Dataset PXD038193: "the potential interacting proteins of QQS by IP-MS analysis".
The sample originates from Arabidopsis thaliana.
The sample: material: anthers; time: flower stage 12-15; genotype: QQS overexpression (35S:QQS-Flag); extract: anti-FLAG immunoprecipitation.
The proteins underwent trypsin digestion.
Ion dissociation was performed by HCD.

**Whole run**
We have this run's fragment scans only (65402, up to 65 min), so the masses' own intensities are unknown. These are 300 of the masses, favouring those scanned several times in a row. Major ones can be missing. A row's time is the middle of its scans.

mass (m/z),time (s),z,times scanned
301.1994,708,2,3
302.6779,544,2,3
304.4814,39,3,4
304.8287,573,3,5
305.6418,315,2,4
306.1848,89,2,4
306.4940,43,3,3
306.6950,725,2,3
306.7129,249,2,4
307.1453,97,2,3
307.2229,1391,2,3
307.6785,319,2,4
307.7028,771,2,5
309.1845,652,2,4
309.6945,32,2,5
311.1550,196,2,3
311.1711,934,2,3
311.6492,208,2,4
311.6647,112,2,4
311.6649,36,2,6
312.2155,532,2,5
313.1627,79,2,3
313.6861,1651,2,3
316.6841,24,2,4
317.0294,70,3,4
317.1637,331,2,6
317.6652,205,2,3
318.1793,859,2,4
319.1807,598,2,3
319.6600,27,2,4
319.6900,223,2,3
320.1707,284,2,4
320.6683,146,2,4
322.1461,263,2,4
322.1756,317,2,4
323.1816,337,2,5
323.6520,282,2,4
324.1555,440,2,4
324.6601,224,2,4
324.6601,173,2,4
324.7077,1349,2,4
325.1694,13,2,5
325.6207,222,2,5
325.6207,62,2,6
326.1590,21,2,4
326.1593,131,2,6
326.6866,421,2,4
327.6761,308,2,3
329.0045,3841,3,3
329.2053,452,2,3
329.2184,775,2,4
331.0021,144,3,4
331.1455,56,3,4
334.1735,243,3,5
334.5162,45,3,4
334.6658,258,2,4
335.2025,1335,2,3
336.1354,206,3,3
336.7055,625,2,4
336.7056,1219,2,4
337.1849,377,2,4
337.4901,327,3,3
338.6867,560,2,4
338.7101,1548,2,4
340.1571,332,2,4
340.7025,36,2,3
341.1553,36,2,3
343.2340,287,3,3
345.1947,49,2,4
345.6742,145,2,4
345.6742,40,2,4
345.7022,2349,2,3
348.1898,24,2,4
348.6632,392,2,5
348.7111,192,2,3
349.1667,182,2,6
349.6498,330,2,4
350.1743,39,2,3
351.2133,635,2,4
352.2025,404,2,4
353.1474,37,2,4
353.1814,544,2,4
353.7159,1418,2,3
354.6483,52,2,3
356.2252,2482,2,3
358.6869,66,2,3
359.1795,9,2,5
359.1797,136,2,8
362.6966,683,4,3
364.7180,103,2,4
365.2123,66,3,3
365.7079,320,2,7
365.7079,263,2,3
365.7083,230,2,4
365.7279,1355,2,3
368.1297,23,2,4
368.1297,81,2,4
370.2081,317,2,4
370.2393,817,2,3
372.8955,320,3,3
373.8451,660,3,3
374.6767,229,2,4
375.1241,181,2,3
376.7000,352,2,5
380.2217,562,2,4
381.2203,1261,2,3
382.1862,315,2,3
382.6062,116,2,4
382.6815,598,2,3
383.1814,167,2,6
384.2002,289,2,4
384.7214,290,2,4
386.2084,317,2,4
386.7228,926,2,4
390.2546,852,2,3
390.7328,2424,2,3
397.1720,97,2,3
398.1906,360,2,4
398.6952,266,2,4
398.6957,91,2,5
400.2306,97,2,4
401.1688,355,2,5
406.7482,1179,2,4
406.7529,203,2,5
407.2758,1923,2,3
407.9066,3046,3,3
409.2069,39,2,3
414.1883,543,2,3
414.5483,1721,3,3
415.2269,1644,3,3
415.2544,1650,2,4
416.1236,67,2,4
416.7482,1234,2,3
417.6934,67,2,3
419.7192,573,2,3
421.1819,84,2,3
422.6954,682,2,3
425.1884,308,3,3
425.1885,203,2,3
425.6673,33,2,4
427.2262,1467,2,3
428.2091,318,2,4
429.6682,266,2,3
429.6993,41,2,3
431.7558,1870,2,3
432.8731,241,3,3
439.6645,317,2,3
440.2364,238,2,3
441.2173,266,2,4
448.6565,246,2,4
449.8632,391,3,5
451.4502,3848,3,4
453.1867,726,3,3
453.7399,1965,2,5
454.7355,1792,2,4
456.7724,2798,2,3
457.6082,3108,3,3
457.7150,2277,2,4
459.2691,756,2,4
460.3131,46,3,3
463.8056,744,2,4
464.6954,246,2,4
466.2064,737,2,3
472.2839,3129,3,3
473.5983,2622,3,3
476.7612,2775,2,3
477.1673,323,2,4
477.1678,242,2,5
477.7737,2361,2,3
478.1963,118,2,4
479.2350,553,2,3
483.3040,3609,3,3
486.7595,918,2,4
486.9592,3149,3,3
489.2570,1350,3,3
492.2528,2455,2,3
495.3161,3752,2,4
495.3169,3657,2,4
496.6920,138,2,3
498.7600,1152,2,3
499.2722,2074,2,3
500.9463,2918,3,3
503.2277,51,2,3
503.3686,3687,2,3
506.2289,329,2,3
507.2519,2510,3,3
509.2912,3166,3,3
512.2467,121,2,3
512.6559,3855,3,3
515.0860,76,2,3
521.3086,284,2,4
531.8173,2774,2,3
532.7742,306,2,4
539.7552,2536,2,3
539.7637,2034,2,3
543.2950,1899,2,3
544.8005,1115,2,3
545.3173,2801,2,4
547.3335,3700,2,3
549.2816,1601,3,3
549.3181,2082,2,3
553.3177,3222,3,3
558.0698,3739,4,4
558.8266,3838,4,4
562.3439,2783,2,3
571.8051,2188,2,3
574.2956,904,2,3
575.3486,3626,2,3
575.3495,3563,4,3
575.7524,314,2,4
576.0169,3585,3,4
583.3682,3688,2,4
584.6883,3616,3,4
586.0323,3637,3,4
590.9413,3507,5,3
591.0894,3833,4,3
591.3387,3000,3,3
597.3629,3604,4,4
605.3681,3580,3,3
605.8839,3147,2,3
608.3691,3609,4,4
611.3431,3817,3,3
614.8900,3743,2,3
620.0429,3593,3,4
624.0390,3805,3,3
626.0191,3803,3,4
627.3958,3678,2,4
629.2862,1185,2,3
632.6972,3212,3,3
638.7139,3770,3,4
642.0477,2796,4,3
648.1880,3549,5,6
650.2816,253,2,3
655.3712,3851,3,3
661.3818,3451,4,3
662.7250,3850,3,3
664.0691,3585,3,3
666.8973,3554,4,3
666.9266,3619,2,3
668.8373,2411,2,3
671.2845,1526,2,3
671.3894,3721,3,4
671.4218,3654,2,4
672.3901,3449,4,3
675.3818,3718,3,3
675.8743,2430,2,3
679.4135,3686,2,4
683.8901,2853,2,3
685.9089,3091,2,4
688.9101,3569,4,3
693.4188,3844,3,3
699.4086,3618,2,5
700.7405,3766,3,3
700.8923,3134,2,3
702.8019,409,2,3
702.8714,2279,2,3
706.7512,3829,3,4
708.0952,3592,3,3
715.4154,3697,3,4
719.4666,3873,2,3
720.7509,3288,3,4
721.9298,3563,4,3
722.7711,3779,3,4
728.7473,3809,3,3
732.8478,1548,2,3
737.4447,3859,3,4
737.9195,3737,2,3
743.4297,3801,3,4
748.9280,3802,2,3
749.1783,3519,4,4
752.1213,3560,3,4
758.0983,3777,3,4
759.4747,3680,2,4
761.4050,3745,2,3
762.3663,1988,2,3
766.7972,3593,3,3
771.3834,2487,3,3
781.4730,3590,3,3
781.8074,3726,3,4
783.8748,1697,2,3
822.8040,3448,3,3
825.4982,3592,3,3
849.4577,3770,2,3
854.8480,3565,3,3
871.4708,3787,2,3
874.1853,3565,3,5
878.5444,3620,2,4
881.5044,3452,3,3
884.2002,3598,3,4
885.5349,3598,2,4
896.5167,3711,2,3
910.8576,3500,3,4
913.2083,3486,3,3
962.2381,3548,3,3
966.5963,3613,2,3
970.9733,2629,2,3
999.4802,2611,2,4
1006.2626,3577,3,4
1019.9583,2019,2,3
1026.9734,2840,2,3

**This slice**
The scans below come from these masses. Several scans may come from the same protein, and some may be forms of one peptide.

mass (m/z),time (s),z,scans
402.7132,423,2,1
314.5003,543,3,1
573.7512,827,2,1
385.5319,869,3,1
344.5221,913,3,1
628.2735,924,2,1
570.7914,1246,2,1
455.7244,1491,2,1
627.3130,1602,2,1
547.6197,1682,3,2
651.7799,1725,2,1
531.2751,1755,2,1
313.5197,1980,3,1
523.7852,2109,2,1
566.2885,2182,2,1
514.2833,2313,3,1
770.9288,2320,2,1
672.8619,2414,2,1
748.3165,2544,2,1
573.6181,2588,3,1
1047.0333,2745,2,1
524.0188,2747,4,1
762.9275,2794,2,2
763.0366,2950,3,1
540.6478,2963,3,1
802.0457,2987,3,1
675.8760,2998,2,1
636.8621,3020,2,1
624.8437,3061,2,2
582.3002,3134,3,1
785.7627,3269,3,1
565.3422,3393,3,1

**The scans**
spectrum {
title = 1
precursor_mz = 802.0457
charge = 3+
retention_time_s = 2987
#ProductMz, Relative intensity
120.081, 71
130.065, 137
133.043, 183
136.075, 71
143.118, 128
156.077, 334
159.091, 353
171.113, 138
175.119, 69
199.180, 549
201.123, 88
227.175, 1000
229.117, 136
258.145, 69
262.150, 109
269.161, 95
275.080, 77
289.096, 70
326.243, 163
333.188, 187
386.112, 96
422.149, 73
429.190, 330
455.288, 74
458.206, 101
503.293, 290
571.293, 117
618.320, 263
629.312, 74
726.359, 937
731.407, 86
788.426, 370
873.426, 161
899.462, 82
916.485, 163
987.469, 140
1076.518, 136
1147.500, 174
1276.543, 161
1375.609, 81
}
Fragment matches: C(cam) immonium = 133.043; a2 = 143.118; W immonium = 159.091; b2 = 171.113; y1 = 175.119; b3 = 258.145; y2 = 262.150; y3 = 333.188; y5 = 503.293; y6 = 618.320; y7 = 731.407; y8 = 788.426; y9-NH3 = 899.462; y9 = 916.485; y10 = 1076.518
Assignment: GLSPLAGSNEESWC[Carbamidomethyl]QGLDGLASR
Reliability: secure

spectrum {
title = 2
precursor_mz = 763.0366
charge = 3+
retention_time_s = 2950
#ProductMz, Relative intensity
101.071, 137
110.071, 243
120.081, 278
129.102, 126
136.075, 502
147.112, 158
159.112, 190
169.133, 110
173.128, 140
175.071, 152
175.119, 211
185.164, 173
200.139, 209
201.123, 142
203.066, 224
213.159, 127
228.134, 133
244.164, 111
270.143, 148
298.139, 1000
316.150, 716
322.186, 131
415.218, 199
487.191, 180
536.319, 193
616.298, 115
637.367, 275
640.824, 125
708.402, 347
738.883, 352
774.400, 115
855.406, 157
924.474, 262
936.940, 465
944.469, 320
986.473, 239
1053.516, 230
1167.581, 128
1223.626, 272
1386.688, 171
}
Fragment matches: H immonium = 110.071; F immonium = 120.081; Y immonium = 136.075; internal SL-CO = 173.128; a2 = 175.071; y1 = 175.119; internal LV-CO = 185.164; internal SL = 201.123; b2 = 203.066; internal LV = 213.159; b3-H2O = 298.139; b3 = 316.150; y2 = 322.186; b4 = 415.218; internal YGEH = 487.191; y4 = 536.319; y5 = 637.367; y6 = 708.402; y15++ = 855.406; y8 = 924.474; y16++ = 936.940; y17++ = 986.473; y9 = 1053.516; y11 = 1223.626; y12 = 1386.688
Assignment: DSLVYGEHYGIESEATTIFR
Reliability: secure

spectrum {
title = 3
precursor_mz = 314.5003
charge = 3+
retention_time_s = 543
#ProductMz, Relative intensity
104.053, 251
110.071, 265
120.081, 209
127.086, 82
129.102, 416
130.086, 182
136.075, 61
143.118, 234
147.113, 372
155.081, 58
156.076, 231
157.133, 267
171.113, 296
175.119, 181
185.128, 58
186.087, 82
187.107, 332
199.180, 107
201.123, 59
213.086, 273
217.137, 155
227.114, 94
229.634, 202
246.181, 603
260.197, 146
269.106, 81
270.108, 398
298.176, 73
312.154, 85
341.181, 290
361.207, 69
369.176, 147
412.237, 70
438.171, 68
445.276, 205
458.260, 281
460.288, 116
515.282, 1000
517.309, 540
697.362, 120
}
Fragment matches: M immonium = 104.053; H immonium = 110.071; y1-H2O = 129.102; y1-NH3 = 130.086; y1 = 147.113; a2 = 217.137; y2 = 260.197; y6 = 697.362
Assignment: MINDAHIK
Reliability: probable

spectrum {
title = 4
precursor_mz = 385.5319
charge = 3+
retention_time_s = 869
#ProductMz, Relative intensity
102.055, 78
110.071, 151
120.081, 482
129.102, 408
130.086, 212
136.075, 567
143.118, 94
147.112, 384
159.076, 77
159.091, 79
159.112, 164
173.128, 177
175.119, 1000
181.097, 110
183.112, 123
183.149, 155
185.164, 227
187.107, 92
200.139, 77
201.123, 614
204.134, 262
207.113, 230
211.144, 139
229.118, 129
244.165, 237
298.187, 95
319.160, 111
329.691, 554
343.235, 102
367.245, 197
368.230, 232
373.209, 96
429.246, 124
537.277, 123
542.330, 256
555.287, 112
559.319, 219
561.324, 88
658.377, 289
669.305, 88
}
Fragment matches: H immonium = 110.071; y1-H2O = 129.102; y1-NH3 = 130.086; y1 = 147.112; y2-NH3 = 187.107; y2 = 204.134; y3 = 319.160; y5-H2O = 537.277; y5 = 555.287
Assignment: SNGDIIHVDGK
Reliability: probable

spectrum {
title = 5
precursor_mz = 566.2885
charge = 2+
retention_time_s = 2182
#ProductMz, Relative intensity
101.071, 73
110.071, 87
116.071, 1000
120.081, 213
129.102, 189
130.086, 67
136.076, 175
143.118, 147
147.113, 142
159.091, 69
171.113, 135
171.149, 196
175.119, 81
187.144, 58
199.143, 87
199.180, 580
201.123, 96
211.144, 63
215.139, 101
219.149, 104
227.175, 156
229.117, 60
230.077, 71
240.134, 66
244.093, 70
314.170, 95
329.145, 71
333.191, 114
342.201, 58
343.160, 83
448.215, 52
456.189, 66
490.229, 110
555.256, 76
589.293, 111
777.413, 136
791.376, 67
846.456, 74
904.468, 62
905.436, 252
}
Fragment matches: Q immonium = 101.071; y1 = 116.071; F immonium = 120.081; y2 = 215.139; a2 = 219.149; internal DVV = 314.170; internal VDN = 329.145; internal VQD = 343.160; b4 = 490.229; b5 = 589.293
Assignment: FVQDVVDNVP
Reliability: probable

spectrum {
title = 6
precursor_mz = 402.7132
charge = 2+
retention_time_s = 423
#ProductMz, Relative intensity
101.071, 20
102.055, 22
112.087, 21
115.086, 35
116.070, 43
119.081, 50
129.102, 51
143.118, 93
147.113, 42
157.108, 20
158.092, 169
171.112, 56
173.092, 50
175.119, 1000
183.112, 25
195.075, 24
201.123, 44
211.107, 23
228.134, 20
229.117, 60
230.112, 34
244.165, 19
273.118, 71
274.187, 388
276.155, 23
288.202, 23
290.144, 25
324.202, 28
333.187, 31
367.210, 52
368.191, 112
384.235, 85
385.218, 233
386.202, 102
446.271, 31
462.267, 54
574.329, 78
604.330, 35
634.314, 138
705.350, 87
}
Fragment matches: R-NH3 immonium = 112.087; a2 = 143.118; y1-H2O = 157.108; y1-NH3 = 158.092; b2 = 171.112; y1 = 175.119; b3 = 228.134; y4 = 462.267; y6 = 634.314; y7 = 705.350
Assignment: VAGDVSTR
Reliability: secure

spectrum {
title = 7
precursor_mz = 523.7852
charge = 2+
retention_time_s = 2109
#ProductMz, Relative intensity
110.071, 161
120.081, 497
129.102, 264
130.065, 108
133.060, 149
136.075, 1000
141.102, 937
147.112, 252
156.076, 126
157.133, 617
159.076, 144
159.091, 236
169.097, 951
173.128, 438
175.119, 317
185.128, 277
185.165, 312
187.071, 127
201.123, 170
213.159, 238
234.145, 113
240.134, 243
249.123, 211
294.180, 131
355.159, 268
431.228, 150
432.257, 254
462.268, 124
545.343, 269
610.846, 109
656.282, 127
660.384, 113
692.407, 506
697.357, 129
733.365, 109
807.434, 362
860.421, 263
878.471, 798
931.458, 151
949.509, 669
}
Fragment matches: F immonium = 120.081; a2 = 141.102; internal LA-CO = 157.133; internal AS = 159.076; b2 = 169.097; y1 = 175.119; internal LA = 185.128; internal AD = 187.071; b3 = 240.134; b4 = 355.159; y8-NH3++ = 431.228; y4 = 432.257; y5 = 545.343; y6 = 692.407; y7 = 807.434; y8 = 878.471; y9 = 949.509
Assignment: PAADFLASVR
Reliability: secure

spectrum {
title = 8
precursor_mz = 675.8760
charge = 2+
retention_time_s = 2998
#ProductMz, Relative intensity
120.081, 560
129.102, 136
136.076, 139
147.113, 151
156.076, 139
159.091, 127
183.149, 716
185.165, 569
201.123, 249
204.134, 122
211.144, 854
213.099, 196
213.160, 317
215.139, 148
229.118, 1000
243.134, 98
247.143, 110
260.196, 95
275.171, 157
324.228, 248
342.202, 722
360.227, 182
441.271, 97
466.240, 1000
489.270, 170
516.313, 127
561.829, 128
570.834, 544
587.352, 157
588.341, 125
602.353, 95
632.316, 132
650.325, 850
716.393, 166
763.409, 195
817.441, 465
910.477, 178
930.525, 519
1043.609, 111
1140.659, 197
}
Fragment matches: F immonium = 120.081; y1 = 156.076; internal IP-CO = 183.149; internal LV-CO = 185.165; a2 = 201.123; internal IP = 211.144; y2 = 213.099; internal LV = 213.160; internal EL-CO = 215.139; b2 = 229.118; internal EL = 243.134; internal VF = 247.143; b3 = 342.202; internal LVF = 360.227; b4 = 441.271; y5 = 466.240; internal ELVF = 489.270; b5 = 588.341; y7-H2O = 632.316; y7 = 650.325; y8 = 763.409; y9 = 910.477
Assignment: VELVFIPSPGVGH
Reliability: secure

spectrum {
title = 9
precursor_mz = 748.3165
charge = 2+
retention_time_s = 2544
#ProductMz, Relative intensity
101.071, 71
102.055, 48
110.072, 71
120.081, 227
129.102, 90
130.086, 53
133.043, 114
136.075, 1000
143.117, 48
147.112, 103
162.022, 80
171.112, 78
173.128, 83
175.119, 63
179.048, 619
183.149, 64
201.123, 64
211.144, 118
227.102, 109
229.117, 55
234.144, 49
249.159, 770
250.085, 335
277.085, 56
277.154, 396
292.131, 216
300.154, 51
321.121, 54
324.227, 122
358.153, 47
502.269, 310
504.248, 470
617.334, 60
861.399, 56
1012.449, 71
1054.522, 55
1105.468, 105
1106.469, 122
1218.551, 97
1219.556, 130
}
Fragment matches: E immonium = 102.055; F immonium = 120.081; C(cam) immonium = 133.043; Y immonium = 136.075; a2 = 143.117; b2 = 171.112; y1 = 179.048; y2 = 250.085; b3 = 300.154; y3 = 321.121; b9 = 1012.449
Assignment: GIEM[Oxidation]YSPAFYAAC[Carbamidomethyl]
Reliability: secure

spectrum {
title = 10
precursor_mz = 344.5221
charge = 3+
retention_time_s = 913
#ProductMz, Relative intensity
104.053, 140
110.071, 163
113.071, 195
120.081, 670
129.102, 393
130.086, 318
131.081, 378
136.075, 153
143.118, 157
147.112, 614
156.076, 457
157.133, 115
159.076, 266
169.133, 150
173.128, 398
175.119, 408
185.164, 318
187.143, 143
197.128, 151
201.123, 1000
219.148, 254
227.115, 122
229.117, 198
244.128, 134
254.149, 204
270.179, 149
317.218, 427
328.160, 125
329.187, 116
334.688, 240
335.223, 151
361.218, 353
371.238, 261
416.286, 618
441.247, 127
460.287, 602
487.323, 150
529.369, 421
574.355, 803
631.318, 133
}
Fragment matches: H immonium = 110.071; F immonium = 120.081; y1-H2O = 129.102; y1-NH3 = 130.086; y1 = 147.112; y5 = 631.318
Assignment: TSIVFAHEK
Reliability: favoured
Other candidates: EQEDLVGLK picked at isotope +1 [outside chance]
The evidence is split between these peptides.

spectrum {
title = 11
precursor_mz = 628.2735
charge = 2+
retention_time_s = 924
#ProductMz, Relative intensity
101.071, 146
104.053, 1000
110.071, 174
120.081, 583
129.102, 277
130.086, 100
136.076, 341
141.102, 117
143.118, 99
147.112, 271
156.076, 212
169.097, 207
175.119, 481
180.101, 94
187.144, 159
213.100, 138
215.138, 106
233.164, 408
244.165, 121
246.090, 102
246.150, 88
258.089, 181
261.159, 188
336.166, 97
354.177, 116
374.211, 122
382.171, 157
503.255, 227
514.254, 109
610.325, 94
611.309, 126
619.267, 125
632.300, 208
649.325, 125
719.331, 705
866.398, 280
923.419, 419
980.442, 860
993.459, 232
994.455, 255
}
Fragment matches: Q immonium = 101.071; M immonium = 104.053; F immonium = 120.081; y1 = 175.119; internal MGG = 246.090; b3-H2O = 258.089; y3 = 374.211; y4 = 503.255; prec-H2O++ = 619.267; y5 = 632.300; y6 = 719.331; y7 = 866.398; y8 = 923.419; y9 = 980.442
Assignment: GSMGGFSEEQAR
Reliability: secure

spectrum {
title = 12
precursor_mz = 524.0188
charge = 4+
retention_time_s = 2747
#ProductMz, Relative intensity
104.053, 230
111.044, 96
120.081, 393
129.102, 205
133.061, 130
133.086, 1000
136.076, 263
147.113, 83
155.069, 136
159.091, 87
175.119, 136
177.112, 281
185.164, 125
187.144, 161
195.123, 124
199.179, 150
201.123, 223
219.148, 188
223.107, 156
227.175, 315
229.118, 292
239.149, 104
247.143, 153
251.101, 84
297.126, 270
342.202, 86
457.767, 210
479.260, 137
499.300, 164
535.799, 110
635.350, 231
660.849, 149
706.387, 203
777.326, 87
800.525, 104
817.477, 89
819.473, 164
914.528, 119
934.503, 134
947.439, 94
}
Fragment matches: Y immonium = 136.076; y1 = 175.119; y8++ = 479.260; y4 = 499.300; y9++ = 535.799; y11++ = 660.849
Assignment: DQTTDLVSYIDSQKPQVR
Reliability: probable

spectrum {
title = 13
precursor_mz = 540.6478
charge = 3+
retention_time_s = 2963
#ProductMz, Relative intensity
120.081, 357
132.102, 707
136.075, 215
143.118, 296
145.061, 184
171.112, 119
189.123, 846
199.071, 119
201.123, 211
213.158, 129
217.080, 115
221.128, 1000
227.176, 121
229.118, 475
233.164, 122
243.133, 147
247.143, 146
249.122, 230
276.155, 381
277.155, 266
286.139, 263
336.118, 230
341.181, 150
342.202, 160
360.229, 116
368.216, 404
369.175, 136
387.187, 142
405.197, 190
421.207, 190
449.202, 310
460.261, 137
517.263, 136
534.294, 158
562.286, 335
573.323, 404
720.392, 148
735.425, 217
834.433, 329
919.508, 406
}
Against scan 8, this peptide measures about 269.18 Da heavier. The peaks in common include that scan's b2 and b3. Moved by the same mass: that scan's y5 to 735.425 (y7 here), y7 to 919.508 (y9 here).
Fragment matches: F immonium = 120.081; a2 = 201.123; b2 = 229.118; internal SPGV = 341.181; b3 = 342.202; internal LVF = 360.229; y7++ = 368.216; y9++ = 460.261; y7 = 735.425; y9 = 919.508
Assignment: VELVFIPSPGVGHIR
Reliability: probable

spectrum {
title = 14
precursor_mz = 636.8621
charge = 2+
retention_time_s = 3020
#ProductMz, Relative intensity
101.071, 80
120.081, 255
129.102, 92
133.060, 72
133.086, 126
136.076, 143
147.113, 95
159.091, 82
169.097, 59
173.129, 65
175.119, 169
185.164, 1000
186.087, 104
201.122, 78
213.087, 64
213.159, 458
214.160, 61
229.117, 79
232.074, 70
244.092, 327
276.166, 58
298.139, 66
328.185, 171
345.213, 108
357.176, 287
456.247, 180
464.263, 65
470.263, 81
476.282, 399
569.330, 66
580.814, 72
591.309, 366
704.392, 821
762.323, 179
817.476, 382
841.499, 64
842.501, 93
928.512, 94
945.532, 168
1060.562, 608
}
Fragment matches: Q immonium = 101.071; internal SL-CO = 173.129; y1 = 175.119; a2 = 185.164; internal SL = 201.122; b2 = 213.159; b2 isotope = 214.160; internal LD = 229.117; internal DQ = 244.092; y2 = 276.166; b3 = 328.185; internal LDQ = 357.176; b4 = 456.247; y8-H2O++ = 464.263; internal LDQI = 470.263; y4 = 476.282; b5 = 569.330; y5 = 591.309; y6 = 704.392; y7 = 817.476; y8-NH3 = 928.512; y8 = 945.532; y9 = 1060.562
Assignment: VLDQIIDSLTR
Reliability: secure

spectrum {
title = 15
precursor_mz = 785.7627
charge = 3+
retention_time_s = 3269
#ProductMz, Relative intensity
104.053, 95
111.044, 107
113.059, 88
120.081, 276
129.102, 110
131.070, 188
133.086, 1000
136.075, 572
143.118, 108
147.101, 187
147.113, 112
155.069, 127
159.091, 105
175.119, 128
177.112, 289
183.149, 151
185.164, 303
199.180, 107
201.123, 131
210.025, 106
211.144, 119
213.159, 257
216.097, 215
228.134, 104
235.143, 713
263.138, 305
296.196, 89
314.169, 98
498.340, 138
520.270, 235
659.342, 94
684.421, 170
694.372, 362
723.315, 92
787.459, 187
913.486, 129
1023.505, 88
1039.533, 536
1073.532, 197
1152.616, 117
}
Fragment matches: y1-H2O = 129.102; Y immonium = 136.075; y1 = 147.113; y2-NH3 = 201.123; a2 = 235.143; b2 = 263.138; internal VDV = 314.169; y10++ = 520.270; y10 = 1039.533; y11 = 1152.616
Assignment: YVSQVDVVLSLLPASC[Carbamidomethyl]HAVVAK
Reliability: uncertain

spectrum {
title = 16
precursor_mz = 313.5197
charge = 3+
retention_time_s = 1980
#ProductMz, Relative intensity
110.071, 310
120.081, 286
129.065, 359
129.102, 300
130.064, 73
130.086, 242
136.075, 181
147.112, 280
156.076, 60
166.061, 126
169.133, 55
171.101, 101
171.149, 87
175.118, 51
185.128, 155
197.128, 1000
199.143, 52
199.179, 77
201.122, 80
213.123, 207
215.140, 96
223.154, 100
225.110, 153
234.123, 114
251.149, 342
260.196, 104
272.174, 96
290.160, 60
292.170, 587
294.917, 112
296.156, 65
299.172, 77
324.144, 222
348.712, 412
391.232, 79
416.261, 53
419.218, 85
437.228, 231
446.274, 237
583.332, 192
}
Fragment matches: H immonium = 110.071; y1-H2O = 129.102; y1-NH3 = 130.086; y1 = 147.112; a2 = 215.140; y2 = 260.196; y4++ = 292.170; y5++ = 348.712; internal LHW = 437.228; y3 = 446.274; y4 = 583.332
Assignment: EILHWLK
Reliability: secure

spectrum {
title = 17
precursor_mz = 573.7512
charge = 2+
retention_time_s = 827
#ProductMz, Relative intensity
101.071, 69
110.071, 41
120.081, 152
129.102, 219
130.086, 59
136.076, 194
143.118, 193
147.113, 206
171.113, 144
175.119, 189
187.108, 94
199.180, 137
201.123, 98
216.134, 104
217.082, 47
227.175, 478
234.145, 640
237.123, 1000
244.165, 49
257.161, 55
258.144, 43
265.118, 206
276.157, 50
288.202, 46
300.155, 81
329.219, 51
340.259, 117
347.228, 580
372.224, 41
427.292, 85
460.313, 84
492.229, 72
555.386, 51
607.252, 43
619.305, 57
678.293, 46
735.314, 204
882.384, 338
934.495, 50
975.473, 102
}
Fragment matches: F immonium = 120.081; y1-H2O = 129.102; y1-NH3 = 130.086; Y immonium = 136.076; y1 = 147.113; internal SE = 217.082; a2 = 237.123; y2-H2O = 258.144; b2 = 265.118; y2 = 276.157; y4 = 492.229; y5 = 607.252; y6 = 678.293; y7 = 735.314; y8 = 882.384
Assignment: TYFGADSEEK
Reliability: secure

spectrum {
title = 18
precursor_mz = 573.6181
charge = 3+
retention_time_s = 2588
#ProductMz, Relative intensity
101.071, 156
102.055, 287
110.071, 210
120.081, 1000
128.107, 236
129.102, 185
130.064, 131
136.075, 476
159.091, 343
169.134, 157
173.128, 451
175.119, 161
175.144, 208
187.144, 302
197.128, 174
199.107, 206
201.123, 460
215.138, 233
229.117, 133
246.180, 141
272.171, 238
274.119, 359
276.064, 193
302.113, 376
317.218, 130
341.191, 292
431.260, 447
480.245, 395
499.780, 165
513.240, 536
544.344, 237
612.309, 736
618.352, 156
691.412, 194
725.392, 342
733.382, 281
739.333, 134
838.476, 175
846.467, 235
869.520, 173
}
Fragment matches: E immonium = 102.055; H immonium = 110.071; y1-H2O = 129.102; Y immonium = 136.075; a2 = 173.128; b2 = 201.123; y3 = 341.191; y5 = 513.240; y6 = 612.309; y7 = 725.392; y8 = 838.476
Assignment: VTLC[Carbamidomethyl]DYELIVGDHGK
Reliability: probable

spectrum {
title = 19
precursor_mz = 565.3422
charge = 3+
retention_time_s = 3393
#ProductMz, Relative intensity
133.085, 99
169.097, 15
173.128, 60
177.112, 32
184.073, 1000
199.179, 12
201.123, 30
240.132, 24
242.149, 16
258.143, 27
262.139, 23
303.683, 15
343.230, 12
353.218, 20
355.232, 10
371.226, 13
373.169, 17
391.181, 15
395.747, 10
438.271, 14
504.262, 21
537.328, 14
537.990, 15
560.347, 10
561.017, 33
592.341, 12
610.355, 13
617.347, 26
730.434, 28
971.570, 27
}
Fragment matches: a2 = 173.128; b2 = 201.123; b3-H2O = 240.132; internal AIG = 242.149; b3 = 258.143; y2 = 262.139; a4 = 343.230; b4-H2O = 353.218; internal IGAL = 355.232; b4 = 371.226; y3-H2O = 373.169; y3 = 391.181; y4 = 504.262; b7-H2O = 592.341; b7 = 610.355; y5 = 617.347; y6 = 730.434; y9 = 971.570
Assignment: TVGIPAAIGALLLIEDK
Reliability: secure

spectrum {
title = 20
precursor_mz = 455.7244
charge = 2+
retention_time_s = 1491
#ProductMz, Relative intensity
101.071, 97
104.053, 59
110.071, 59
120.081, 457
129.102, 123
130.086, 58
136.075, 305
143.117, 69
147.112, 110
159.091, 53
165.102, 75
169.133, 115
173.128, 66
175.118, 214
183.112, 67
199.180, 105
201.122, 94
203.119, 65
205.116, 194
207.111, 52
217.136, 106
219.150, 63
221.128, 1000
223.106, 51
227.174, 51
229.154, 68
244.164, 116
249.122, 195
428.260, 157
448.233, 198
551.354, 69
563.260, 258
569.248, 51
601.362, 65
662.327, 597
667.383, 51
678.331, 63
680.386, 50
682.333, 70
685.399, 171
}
Fragment matches: F immonium = 120.081; y1 = 175.118; a2 = 221.128; b2 = 249.122; y3 = 448.233; y4 = 563.260; y5 = 662.327
Assignment: TFVDC[Carbamidomethyl]LR
Reliability: secure

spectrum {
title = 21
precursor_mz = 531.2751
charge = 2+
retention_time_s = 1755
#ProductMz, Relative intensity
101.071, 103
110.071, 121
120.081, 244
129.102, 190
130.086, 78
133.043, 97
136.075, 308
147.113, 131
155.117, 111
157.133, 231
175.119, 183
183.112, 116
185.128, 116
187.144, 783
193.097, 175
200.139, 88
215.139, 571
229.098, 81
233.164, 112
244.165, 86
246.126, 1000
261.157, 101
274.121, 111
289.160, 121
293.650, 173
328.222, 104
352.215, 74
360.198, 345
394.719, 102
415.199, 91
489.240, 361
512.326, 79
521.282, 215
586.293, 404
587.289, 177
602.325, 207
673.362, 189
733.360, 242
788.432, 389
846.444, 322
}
Fragment matches: y1-H2O = 129.102; y1-NH3 = 130.086; a1 = 133.043; y1 = 147.113; a2 = 246.126; y2 = 261.157; b2 = 274.121; y7++ = 394.719; internal PSVM = 415.199; y6-H2O = 673.362; y7 = 788.432
Assignment: C[Carbamidomethyl]LPSVMLNK
Reliability: probable
Likely also present: TIIFPEANR, 2+, precursor 530.79. Ions: y1 = 175.119; b2 = 215.139; y2 = 289.160; b3 = 328.222; y3 = 360.198; y4 = 489.240; y5 = 586.293; y6 = 733.360; y7 = 846.444

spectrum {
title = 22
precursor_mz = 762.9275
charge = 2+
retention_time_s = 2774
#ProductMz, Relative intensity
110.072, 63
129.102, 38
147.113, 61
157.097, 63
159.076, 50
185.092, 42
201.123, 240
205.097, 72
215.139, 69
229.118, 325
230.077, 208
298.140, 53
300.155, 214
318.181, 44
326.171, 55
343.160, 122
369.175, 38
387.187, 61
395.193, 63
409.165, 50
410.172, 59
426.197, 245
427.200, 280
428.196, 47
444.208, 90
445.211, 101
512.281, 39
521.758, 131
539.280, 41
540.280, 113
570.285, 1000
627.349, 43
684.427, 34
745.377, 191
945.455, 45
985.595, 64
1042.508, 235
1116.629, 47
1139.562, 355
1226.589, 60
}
Fragment matches: H immonium = 110.072; y1-H2O = 129.102; y1 = 147.113; y11++ = 627.349; y6 = 684.427; y9 = 985.595; y10 = 1116.629
Assignment: GLTHMTVTPLDLVK
Reliability: favoured

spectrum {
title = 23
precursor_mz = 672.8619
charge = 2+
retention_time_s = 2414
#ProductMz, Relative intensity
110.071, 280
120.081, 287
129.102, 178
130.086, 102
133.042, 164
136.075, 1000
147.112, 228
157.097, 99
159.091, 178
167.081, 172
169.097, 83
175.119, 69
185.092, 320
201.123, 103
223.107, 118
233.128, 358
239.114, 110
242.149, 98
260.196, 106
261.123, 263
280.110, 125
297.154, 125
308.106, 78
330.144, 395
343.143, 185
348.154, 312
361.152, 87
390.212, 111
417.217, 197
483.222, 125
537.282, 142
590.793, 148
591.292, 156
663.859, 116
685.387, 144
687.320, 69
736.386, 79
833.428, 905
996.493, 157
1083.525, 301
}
Fragment matches: H immonium = 110.071; F immonium = 120.081; y1-H2O = 129.102; y1-NH3 = 130.086; y1 = 147.112; b2 = 239.114; y2 = 260.196; b11-H2O++ = 590.793; b11-H2O++ isotope = 591.292; prec-H2O++ = 663.859
Assignment: HTATLLEFGDIK
Reliability: probable
Likely also present: YPSYPAQFGWK, 2+, precursor 672.33. Ions: b2 = 261.123; b3 = 348.154; y3 = 390.212; y4 = 537.282; y7 = 833.428; y8 = 996.493; y9 = 1083.525

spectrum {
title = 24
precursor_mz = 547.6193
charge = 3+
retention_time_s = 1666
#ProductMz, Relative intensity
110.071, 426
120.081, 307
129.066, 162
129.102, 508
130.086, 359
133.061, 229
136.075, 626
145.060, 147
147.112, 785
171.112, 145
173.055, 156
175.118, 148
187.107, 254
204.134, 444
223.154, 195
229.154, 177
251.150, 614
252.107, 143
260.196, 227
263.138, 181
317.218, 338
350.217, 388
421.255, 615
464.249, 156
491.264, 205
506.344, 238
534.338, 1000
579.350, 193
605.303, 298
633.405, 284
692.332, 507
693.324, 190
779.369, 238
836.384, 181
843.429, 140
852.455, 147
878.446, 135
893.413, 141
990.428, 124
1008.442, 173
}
Fragment matches: H immonium = 110.071; y1-H2O = 129.102; y1-NH3 = 130.086; internal GS = 145.060; y1 = 147.112; internal VA = 171.112; internal DG = 173.055; a2 = 223.154; b2 = 251.150; y2 = 260.196; b3 = 350.217; b4 = 421.255; y4 = 491.264; a5 = 506.344; b5 = 534.338; y5 = 605.303; b6 = 633.405; y6 = 692.332; y7 = 779.369; y8 = 836.384; y9 = 893.413; y10-H2O = 990.428; y10 = 1008.442
Assignment: LHVALVDGGSSNC[Carbamidomethyl]ALK
Reliability: secure

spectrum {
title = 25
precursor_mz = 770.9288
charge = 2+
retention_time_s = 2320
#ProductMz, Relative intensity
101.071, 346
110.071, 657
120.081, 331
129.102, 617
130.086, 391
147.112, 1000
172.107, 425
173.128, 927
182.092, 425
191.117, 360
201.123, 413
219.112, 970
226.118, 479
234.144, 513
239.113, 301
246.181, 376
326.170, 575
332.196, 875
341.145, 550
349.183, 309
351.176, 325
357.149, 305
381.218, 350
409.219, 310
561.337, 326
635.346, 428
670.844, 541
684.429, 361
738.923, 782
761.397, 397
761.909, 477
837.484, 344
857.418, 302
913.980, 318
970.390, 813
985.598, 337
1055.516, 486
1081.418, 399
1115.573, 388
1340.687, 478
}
Fragment matches: H immonium = 110.071; y1-H2O = 129.102; y1-NH3 = 130.086; y1 = 147.112; y2 = 246.181; internal PLD = 326.170; b4 = 409.219; y11++ = 635.346; y6 = 684.429; prec-CH4SO++ = 738.923; b8 = 857.418; y9 = 985.598
Assignment: GLTHM[Oxidation]TVTPLDLVK
Reliability: favoured

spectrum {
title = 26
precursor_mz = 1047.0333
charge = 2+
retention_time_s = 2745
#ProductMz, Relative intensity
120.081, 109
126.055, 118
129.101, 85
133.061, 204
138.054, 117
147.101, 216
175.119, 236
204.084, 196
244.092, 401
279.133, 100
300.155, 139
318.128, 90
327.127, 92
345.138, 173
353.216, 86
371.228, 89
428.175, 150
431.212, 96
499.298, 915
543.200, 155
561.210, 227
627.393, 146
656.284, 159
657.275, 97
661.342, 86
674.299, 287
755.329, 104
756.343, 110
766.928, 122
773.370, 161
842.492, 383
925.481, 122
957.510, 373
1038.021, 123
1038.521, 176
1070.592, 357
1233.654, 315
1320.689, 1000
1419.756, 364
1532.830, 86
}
Fragment matches: y1 = 175.119; b2 = 244.092; internal TTD = 318.128; b3-H2O = 327.127; b3 = 345.138; b4-H2O = 428.175; internal TTDL = 431.212; y4 = 499.298; b5-H2O = 543.200; b5 = 561.210; y5 = 627.393; b6-H2O = 656.284; b6-NH3 = 657.275; b6 = 674.299; b7-NH3 = 756.343; y13++ = 766.928; b7 = 773.370; y7 = 842.492; y16++ = 925.481; y8 = 957.510; prec-H2O++ = 1038.021; prec-NH3++ = 1038.521; y9 = 1070.592; y10 = 1233.654; y11 = 1320.689; y12 = 1419.756; y13 = 1532.830
Assignment: DQTTDLVSYIDSQKPQVR
Reliability: secure

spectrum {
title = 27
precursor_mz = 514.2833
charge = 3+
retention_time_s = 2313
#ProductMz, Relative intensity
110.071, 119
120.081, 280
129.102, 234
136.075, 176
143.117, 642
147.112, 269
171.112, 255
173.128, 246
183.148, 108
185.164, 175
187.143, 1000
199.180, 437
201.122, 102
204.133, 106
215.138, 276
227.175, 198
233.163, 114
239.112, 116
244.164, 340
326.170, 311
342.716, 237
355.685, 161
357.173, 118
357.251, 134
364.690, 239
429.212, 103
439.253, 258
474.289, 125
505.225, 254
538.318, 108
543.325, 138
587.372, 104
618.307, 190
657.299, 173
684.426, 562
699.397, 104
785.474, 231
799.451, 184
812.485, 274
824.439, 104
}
Fragment matches: H immonium = 110.071; y1-H2O = 129.102; a2 = 143.117; y1 = 147.112; b2 = 171.112; a3 = 244.164; internal PLD = 326.170; y6++ = 342.716; b8++ = 429.212; internal PLDL = 439.253; y4 = 474.289; internal PLDLV = 538.318; y5 = 587.372; b6 = 657.299; y6 = 684.426; y7 = 785.474
Assignment: GLTHM[Oxidation]TVTPLDLVK
Reliability: secure

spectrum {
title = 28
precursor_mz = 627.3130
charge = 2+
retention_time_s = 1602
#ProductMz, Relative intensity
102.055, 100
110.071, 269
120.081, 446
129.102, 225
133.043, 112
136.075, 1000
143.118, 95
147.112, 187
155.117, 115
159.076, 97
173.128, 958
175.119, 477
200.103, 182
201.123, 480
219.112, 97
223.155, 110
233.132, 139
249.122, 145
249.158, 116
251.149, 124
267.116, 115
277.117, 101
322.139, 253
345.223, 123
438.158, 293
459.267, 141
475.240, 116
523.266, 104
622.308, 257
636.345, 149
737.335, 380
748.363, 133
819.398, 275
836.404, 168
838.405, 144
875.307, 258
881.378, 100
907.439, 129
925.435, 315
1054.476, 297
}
Fragment matches: E immonium = 102.055; y1-H2O = 129.102; Y immonium = 136.075; y1 = 147.112; b2 = 159.076; b3 = 322.139; y6 = 748.363; y7 = 819.398
Assignment: SAYLAASEWQK
Reliability: favoured

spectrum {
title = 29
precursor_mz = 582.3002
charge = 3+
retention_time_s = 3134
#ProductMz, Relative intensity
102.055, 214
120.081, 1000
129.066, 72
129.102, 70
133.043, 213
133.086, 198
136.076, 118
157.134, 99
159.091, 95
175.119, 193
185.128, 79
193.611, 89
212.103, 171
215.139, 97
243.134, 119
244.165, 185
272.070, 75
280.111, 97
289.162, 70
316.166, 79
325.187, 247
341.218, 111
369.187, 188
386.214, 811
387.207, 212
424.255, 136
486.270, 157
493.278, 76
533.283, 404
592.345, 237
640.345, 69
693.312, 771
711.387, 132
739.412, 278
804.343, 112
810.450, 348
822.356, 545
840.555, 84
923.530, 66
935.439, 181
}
Fragment matches: E immonium = 102.055; F immonium = 120.081; C(cam) immonium = 133.043; internal AL-CO = 157.134; y1 = 175.119; internal AL = 185.128; y3++ = 193.611; internal PN = 212.103; internal LE-CO = 215.139; internal LE = 243.134; y2 = 289.162; internal PAF = 316.166; internal PNL = 325.187; y3-NH3 = 369.187; y3 = 386.214; b4 = 424.255; internal PNLPA = 493.278; y4 = 533.283; b6 = 592.345; internal PNLPAF = 640.345; y5 = 693.312; b7 = 739.412; y6-H2O = 804.343; b8 = 810.450; y6 = 822.356; b9 = 923.530; y7 = 935.439
Assignment: VPNLPAFALEC[Carbamidomethyl]FPNR
Reliability: secure

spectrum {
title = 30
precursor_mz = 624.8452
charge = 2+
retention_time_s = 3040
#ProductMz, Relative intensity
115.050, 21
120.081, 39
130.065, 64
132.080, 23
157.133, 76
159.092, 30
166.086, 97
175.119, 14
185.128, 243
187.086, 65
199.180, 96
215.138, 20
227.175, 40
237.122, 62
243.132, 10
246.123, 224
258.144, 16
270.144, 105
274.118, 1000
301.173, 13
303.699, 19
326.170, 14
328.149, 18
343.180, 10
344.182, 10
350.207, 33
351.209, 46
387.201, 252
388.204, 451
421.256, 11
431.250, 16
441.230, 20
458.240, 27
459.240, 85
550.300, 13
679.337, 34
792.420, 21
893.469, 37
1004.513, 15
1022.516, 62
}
Fragment matches: F immonium = 120.081; y1 = 175.119; a2 = 199.180; b2 = 227.175; internal LET-H2O = 326.170; internal LET = 344.182; y6-NH3++ = 388.204; y3 = 421.256; y4 = 550.300; y5 = 679.337; y6 = 792.420; y7 = 893.469; y8-H2O = 1004.513; y8 = 1022.516
Assignment: LLETLEEFVR
Reliability: secure

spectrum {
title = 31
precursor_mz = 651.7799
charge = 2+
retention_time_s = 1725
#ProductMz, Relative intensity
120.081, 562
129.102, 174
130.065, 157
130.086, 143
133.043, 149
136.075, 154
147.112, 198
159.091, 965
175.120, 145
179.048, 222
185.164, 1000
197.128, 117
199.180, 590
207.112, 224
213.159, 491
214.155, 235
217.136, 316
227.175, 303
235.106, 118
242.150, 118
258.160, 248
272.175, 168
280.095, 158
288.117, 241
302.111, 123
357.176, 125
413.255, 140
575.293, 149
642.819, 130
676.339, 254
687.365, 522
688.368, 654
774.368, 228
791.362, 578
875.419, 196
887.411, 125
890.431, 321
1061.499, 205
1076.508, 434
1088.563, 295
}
Fragment matches: y1-H2O = 129.102; y1-NH3 = 130.086; C(cam) immonium = 133.043; Y immonium = 136.075; y1 = 147.112; a2 = 217.136; y5 = 575.293
Assignment: MLC[Carbamidomethyl]C[Carbamidomethyl]YADELK
Reliability: uncertain

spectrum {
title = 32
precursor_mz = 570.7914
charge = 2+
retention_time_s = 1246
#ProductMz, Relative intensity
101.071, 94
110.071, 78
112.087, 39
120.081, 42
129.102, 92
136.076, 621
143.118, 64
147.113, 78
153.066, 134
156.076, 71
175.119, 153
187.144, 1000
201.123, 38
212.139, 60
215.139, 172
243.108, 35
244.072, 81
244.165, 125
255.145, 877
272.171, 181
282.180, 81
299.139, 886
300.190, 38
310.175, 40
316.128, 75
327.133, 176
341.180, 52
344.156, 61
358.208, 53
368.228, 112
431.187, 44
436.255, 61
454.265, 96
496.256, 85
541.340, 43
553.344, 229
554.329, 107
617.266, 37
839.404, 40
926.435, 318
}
Fragment matches: Q immonium = 101.071; y1-H2O = 129.102; Y immonium = 136.076; y1 = 147.113; a2 = 187.144; b2 = 215.139; y2 = 310.175; internal SQQ = 344.156; internal SSQQ = 431.187; y3 = 496.256; y6 = 839.404; y7 = 926.435
Assignment: TISSQQWYK
Reliability: probable

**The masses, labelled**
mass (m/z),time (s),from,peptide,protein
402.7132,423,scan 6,VAGDVSTR,UGT71B1
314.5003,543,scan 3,MINDAHIK,LKR/SDH
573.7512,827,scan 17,TYFGADSEEK,LKR/SDH
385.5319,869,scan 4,SNGDIIHVDGK,LKR/SDH
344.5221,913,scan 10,TSIVFAHEK (uncertain),"ADT3 (or a close relative), if the peptide is right"
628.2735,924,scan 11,GSMGGFSEEQAR,UGT71B1
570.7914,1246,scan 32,TISSQQWYK,LKR/SDH
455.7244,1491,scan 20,TFVDC[Carbamidomethyl]LR,FBA3
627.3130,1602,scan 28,SAYLAASEWQK (uncertain),"Emb2734 (A0A178UQ41), if the peptide is right"
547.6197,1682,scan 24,LHVALVDGGSSNC[Carbamidomethyl]ALK,UGT71B1
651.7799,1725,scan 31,MLC[Carbamidomethyl]C[Carbamidomethyl]YADELK (uncertain),"Emb2734 (A0A178UQ41), if the peptide is right"
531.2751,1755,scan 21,C[Carbamidomethyl]LPSVMLNK,UGT71B1
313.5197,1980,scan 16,EILHWLK,UGT71B1
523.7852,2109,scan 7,PAADFLASVR,LKR/SDH
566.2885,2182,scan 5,FVQDVVDNVP,UGT71B1
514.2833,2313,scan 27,GLTHM[Oxidation]TVTPLDLVK,MPT3
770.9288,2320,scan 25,GLTHM[Oxidation]TVTPLDLVK (uncertain),"MPT3, if the peptide is right"
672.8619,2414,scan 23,HTATLLEFGDIK,LKR/SDH
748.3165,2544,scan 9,GIEM[Oxidation]YSPAFYAAC[Carbamidomethyl],MPT3
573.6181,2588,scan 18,VTLC[Carbamidomethyl]DYELIVGDHGK,LKR/SDH
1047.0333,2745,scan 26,DQTTDLVSYIDSQKPQVR,UGT71B1
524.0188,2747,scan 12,DQTTDLVSYIDSQKPQVR,UGT71B1
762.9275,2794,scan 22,GLTHMTVTPLDLVK (uncertain),"MPT3, if the peptide is right"
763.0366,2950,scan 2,DSLVYGEHYGIESEATTIFR,LKR/SDH
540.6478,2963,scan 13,VELVFIPSPGVGHIR,UGT71B1
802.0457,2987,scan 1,GLSPLAGSNEESWC[Carbamidomethyl]QGLDGLASR,FBA3
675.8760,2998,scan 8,VELVFIPSPGVGH,UGT71B1
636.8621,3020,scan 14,VLDQIIDSLTR,LKR/SDH
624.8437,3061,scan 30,LLETLEEFVR,At4g32285 (or a close relative)
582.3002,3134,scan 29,VPNLPAFALEC[Carbamidomethyl]FPNR,LKR/SDH
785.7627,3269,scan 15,YVSQVDVVLSLLPASC[Carbamidomethyl]HAVVAK (uncertain),"LKR/SDH, if the peptide is right"
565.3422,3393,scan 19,TVGIPAAIGALLLIEDK,LKR/SDH

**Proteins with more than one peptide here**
- Scans 1 and 20: 2 peptides of Fructose-bisphosphate aldolase 3, chloroplastic (FBA3, Q9ZU52). These scans cover residues 124-130 and 143-165 of its 391 residues.
- Scans 2, 3, 4, 7, 14, 17, 18, 19, 23, 29 and 32: 11 peptides of Alpha-aminoadipic semialdehyde synthase (LKR/SDH, Q9SMZ4). These scans cover residues 128-142, 536-546, 600-628, 741-748, 795-805, 816-850, 992-1003 and 1014-1030 of its 1064 residues. Scan 15 may belong here too.
- Scans 5, 6, 8, 11, 12, 13, 16, 21, 24 and 26: 9 peptides of UDP-glycosyltransferase 71B1 (UGT71B1, Q9LSY9). These scans cover residues 3-17, 69-86, 92-99, 178-186, 253-259, 272-283, 447-462 and 464-473 of its 473 residues.
- Scans 9 and 27: 2 peptides of Mitochondrial phosphate carrier protein 3, mitochondrial (MPT3, Q9FMU6). These scans cover residues 69-81 and 90-103 of its 375 residues. Scans 22 and 25 may belong here too.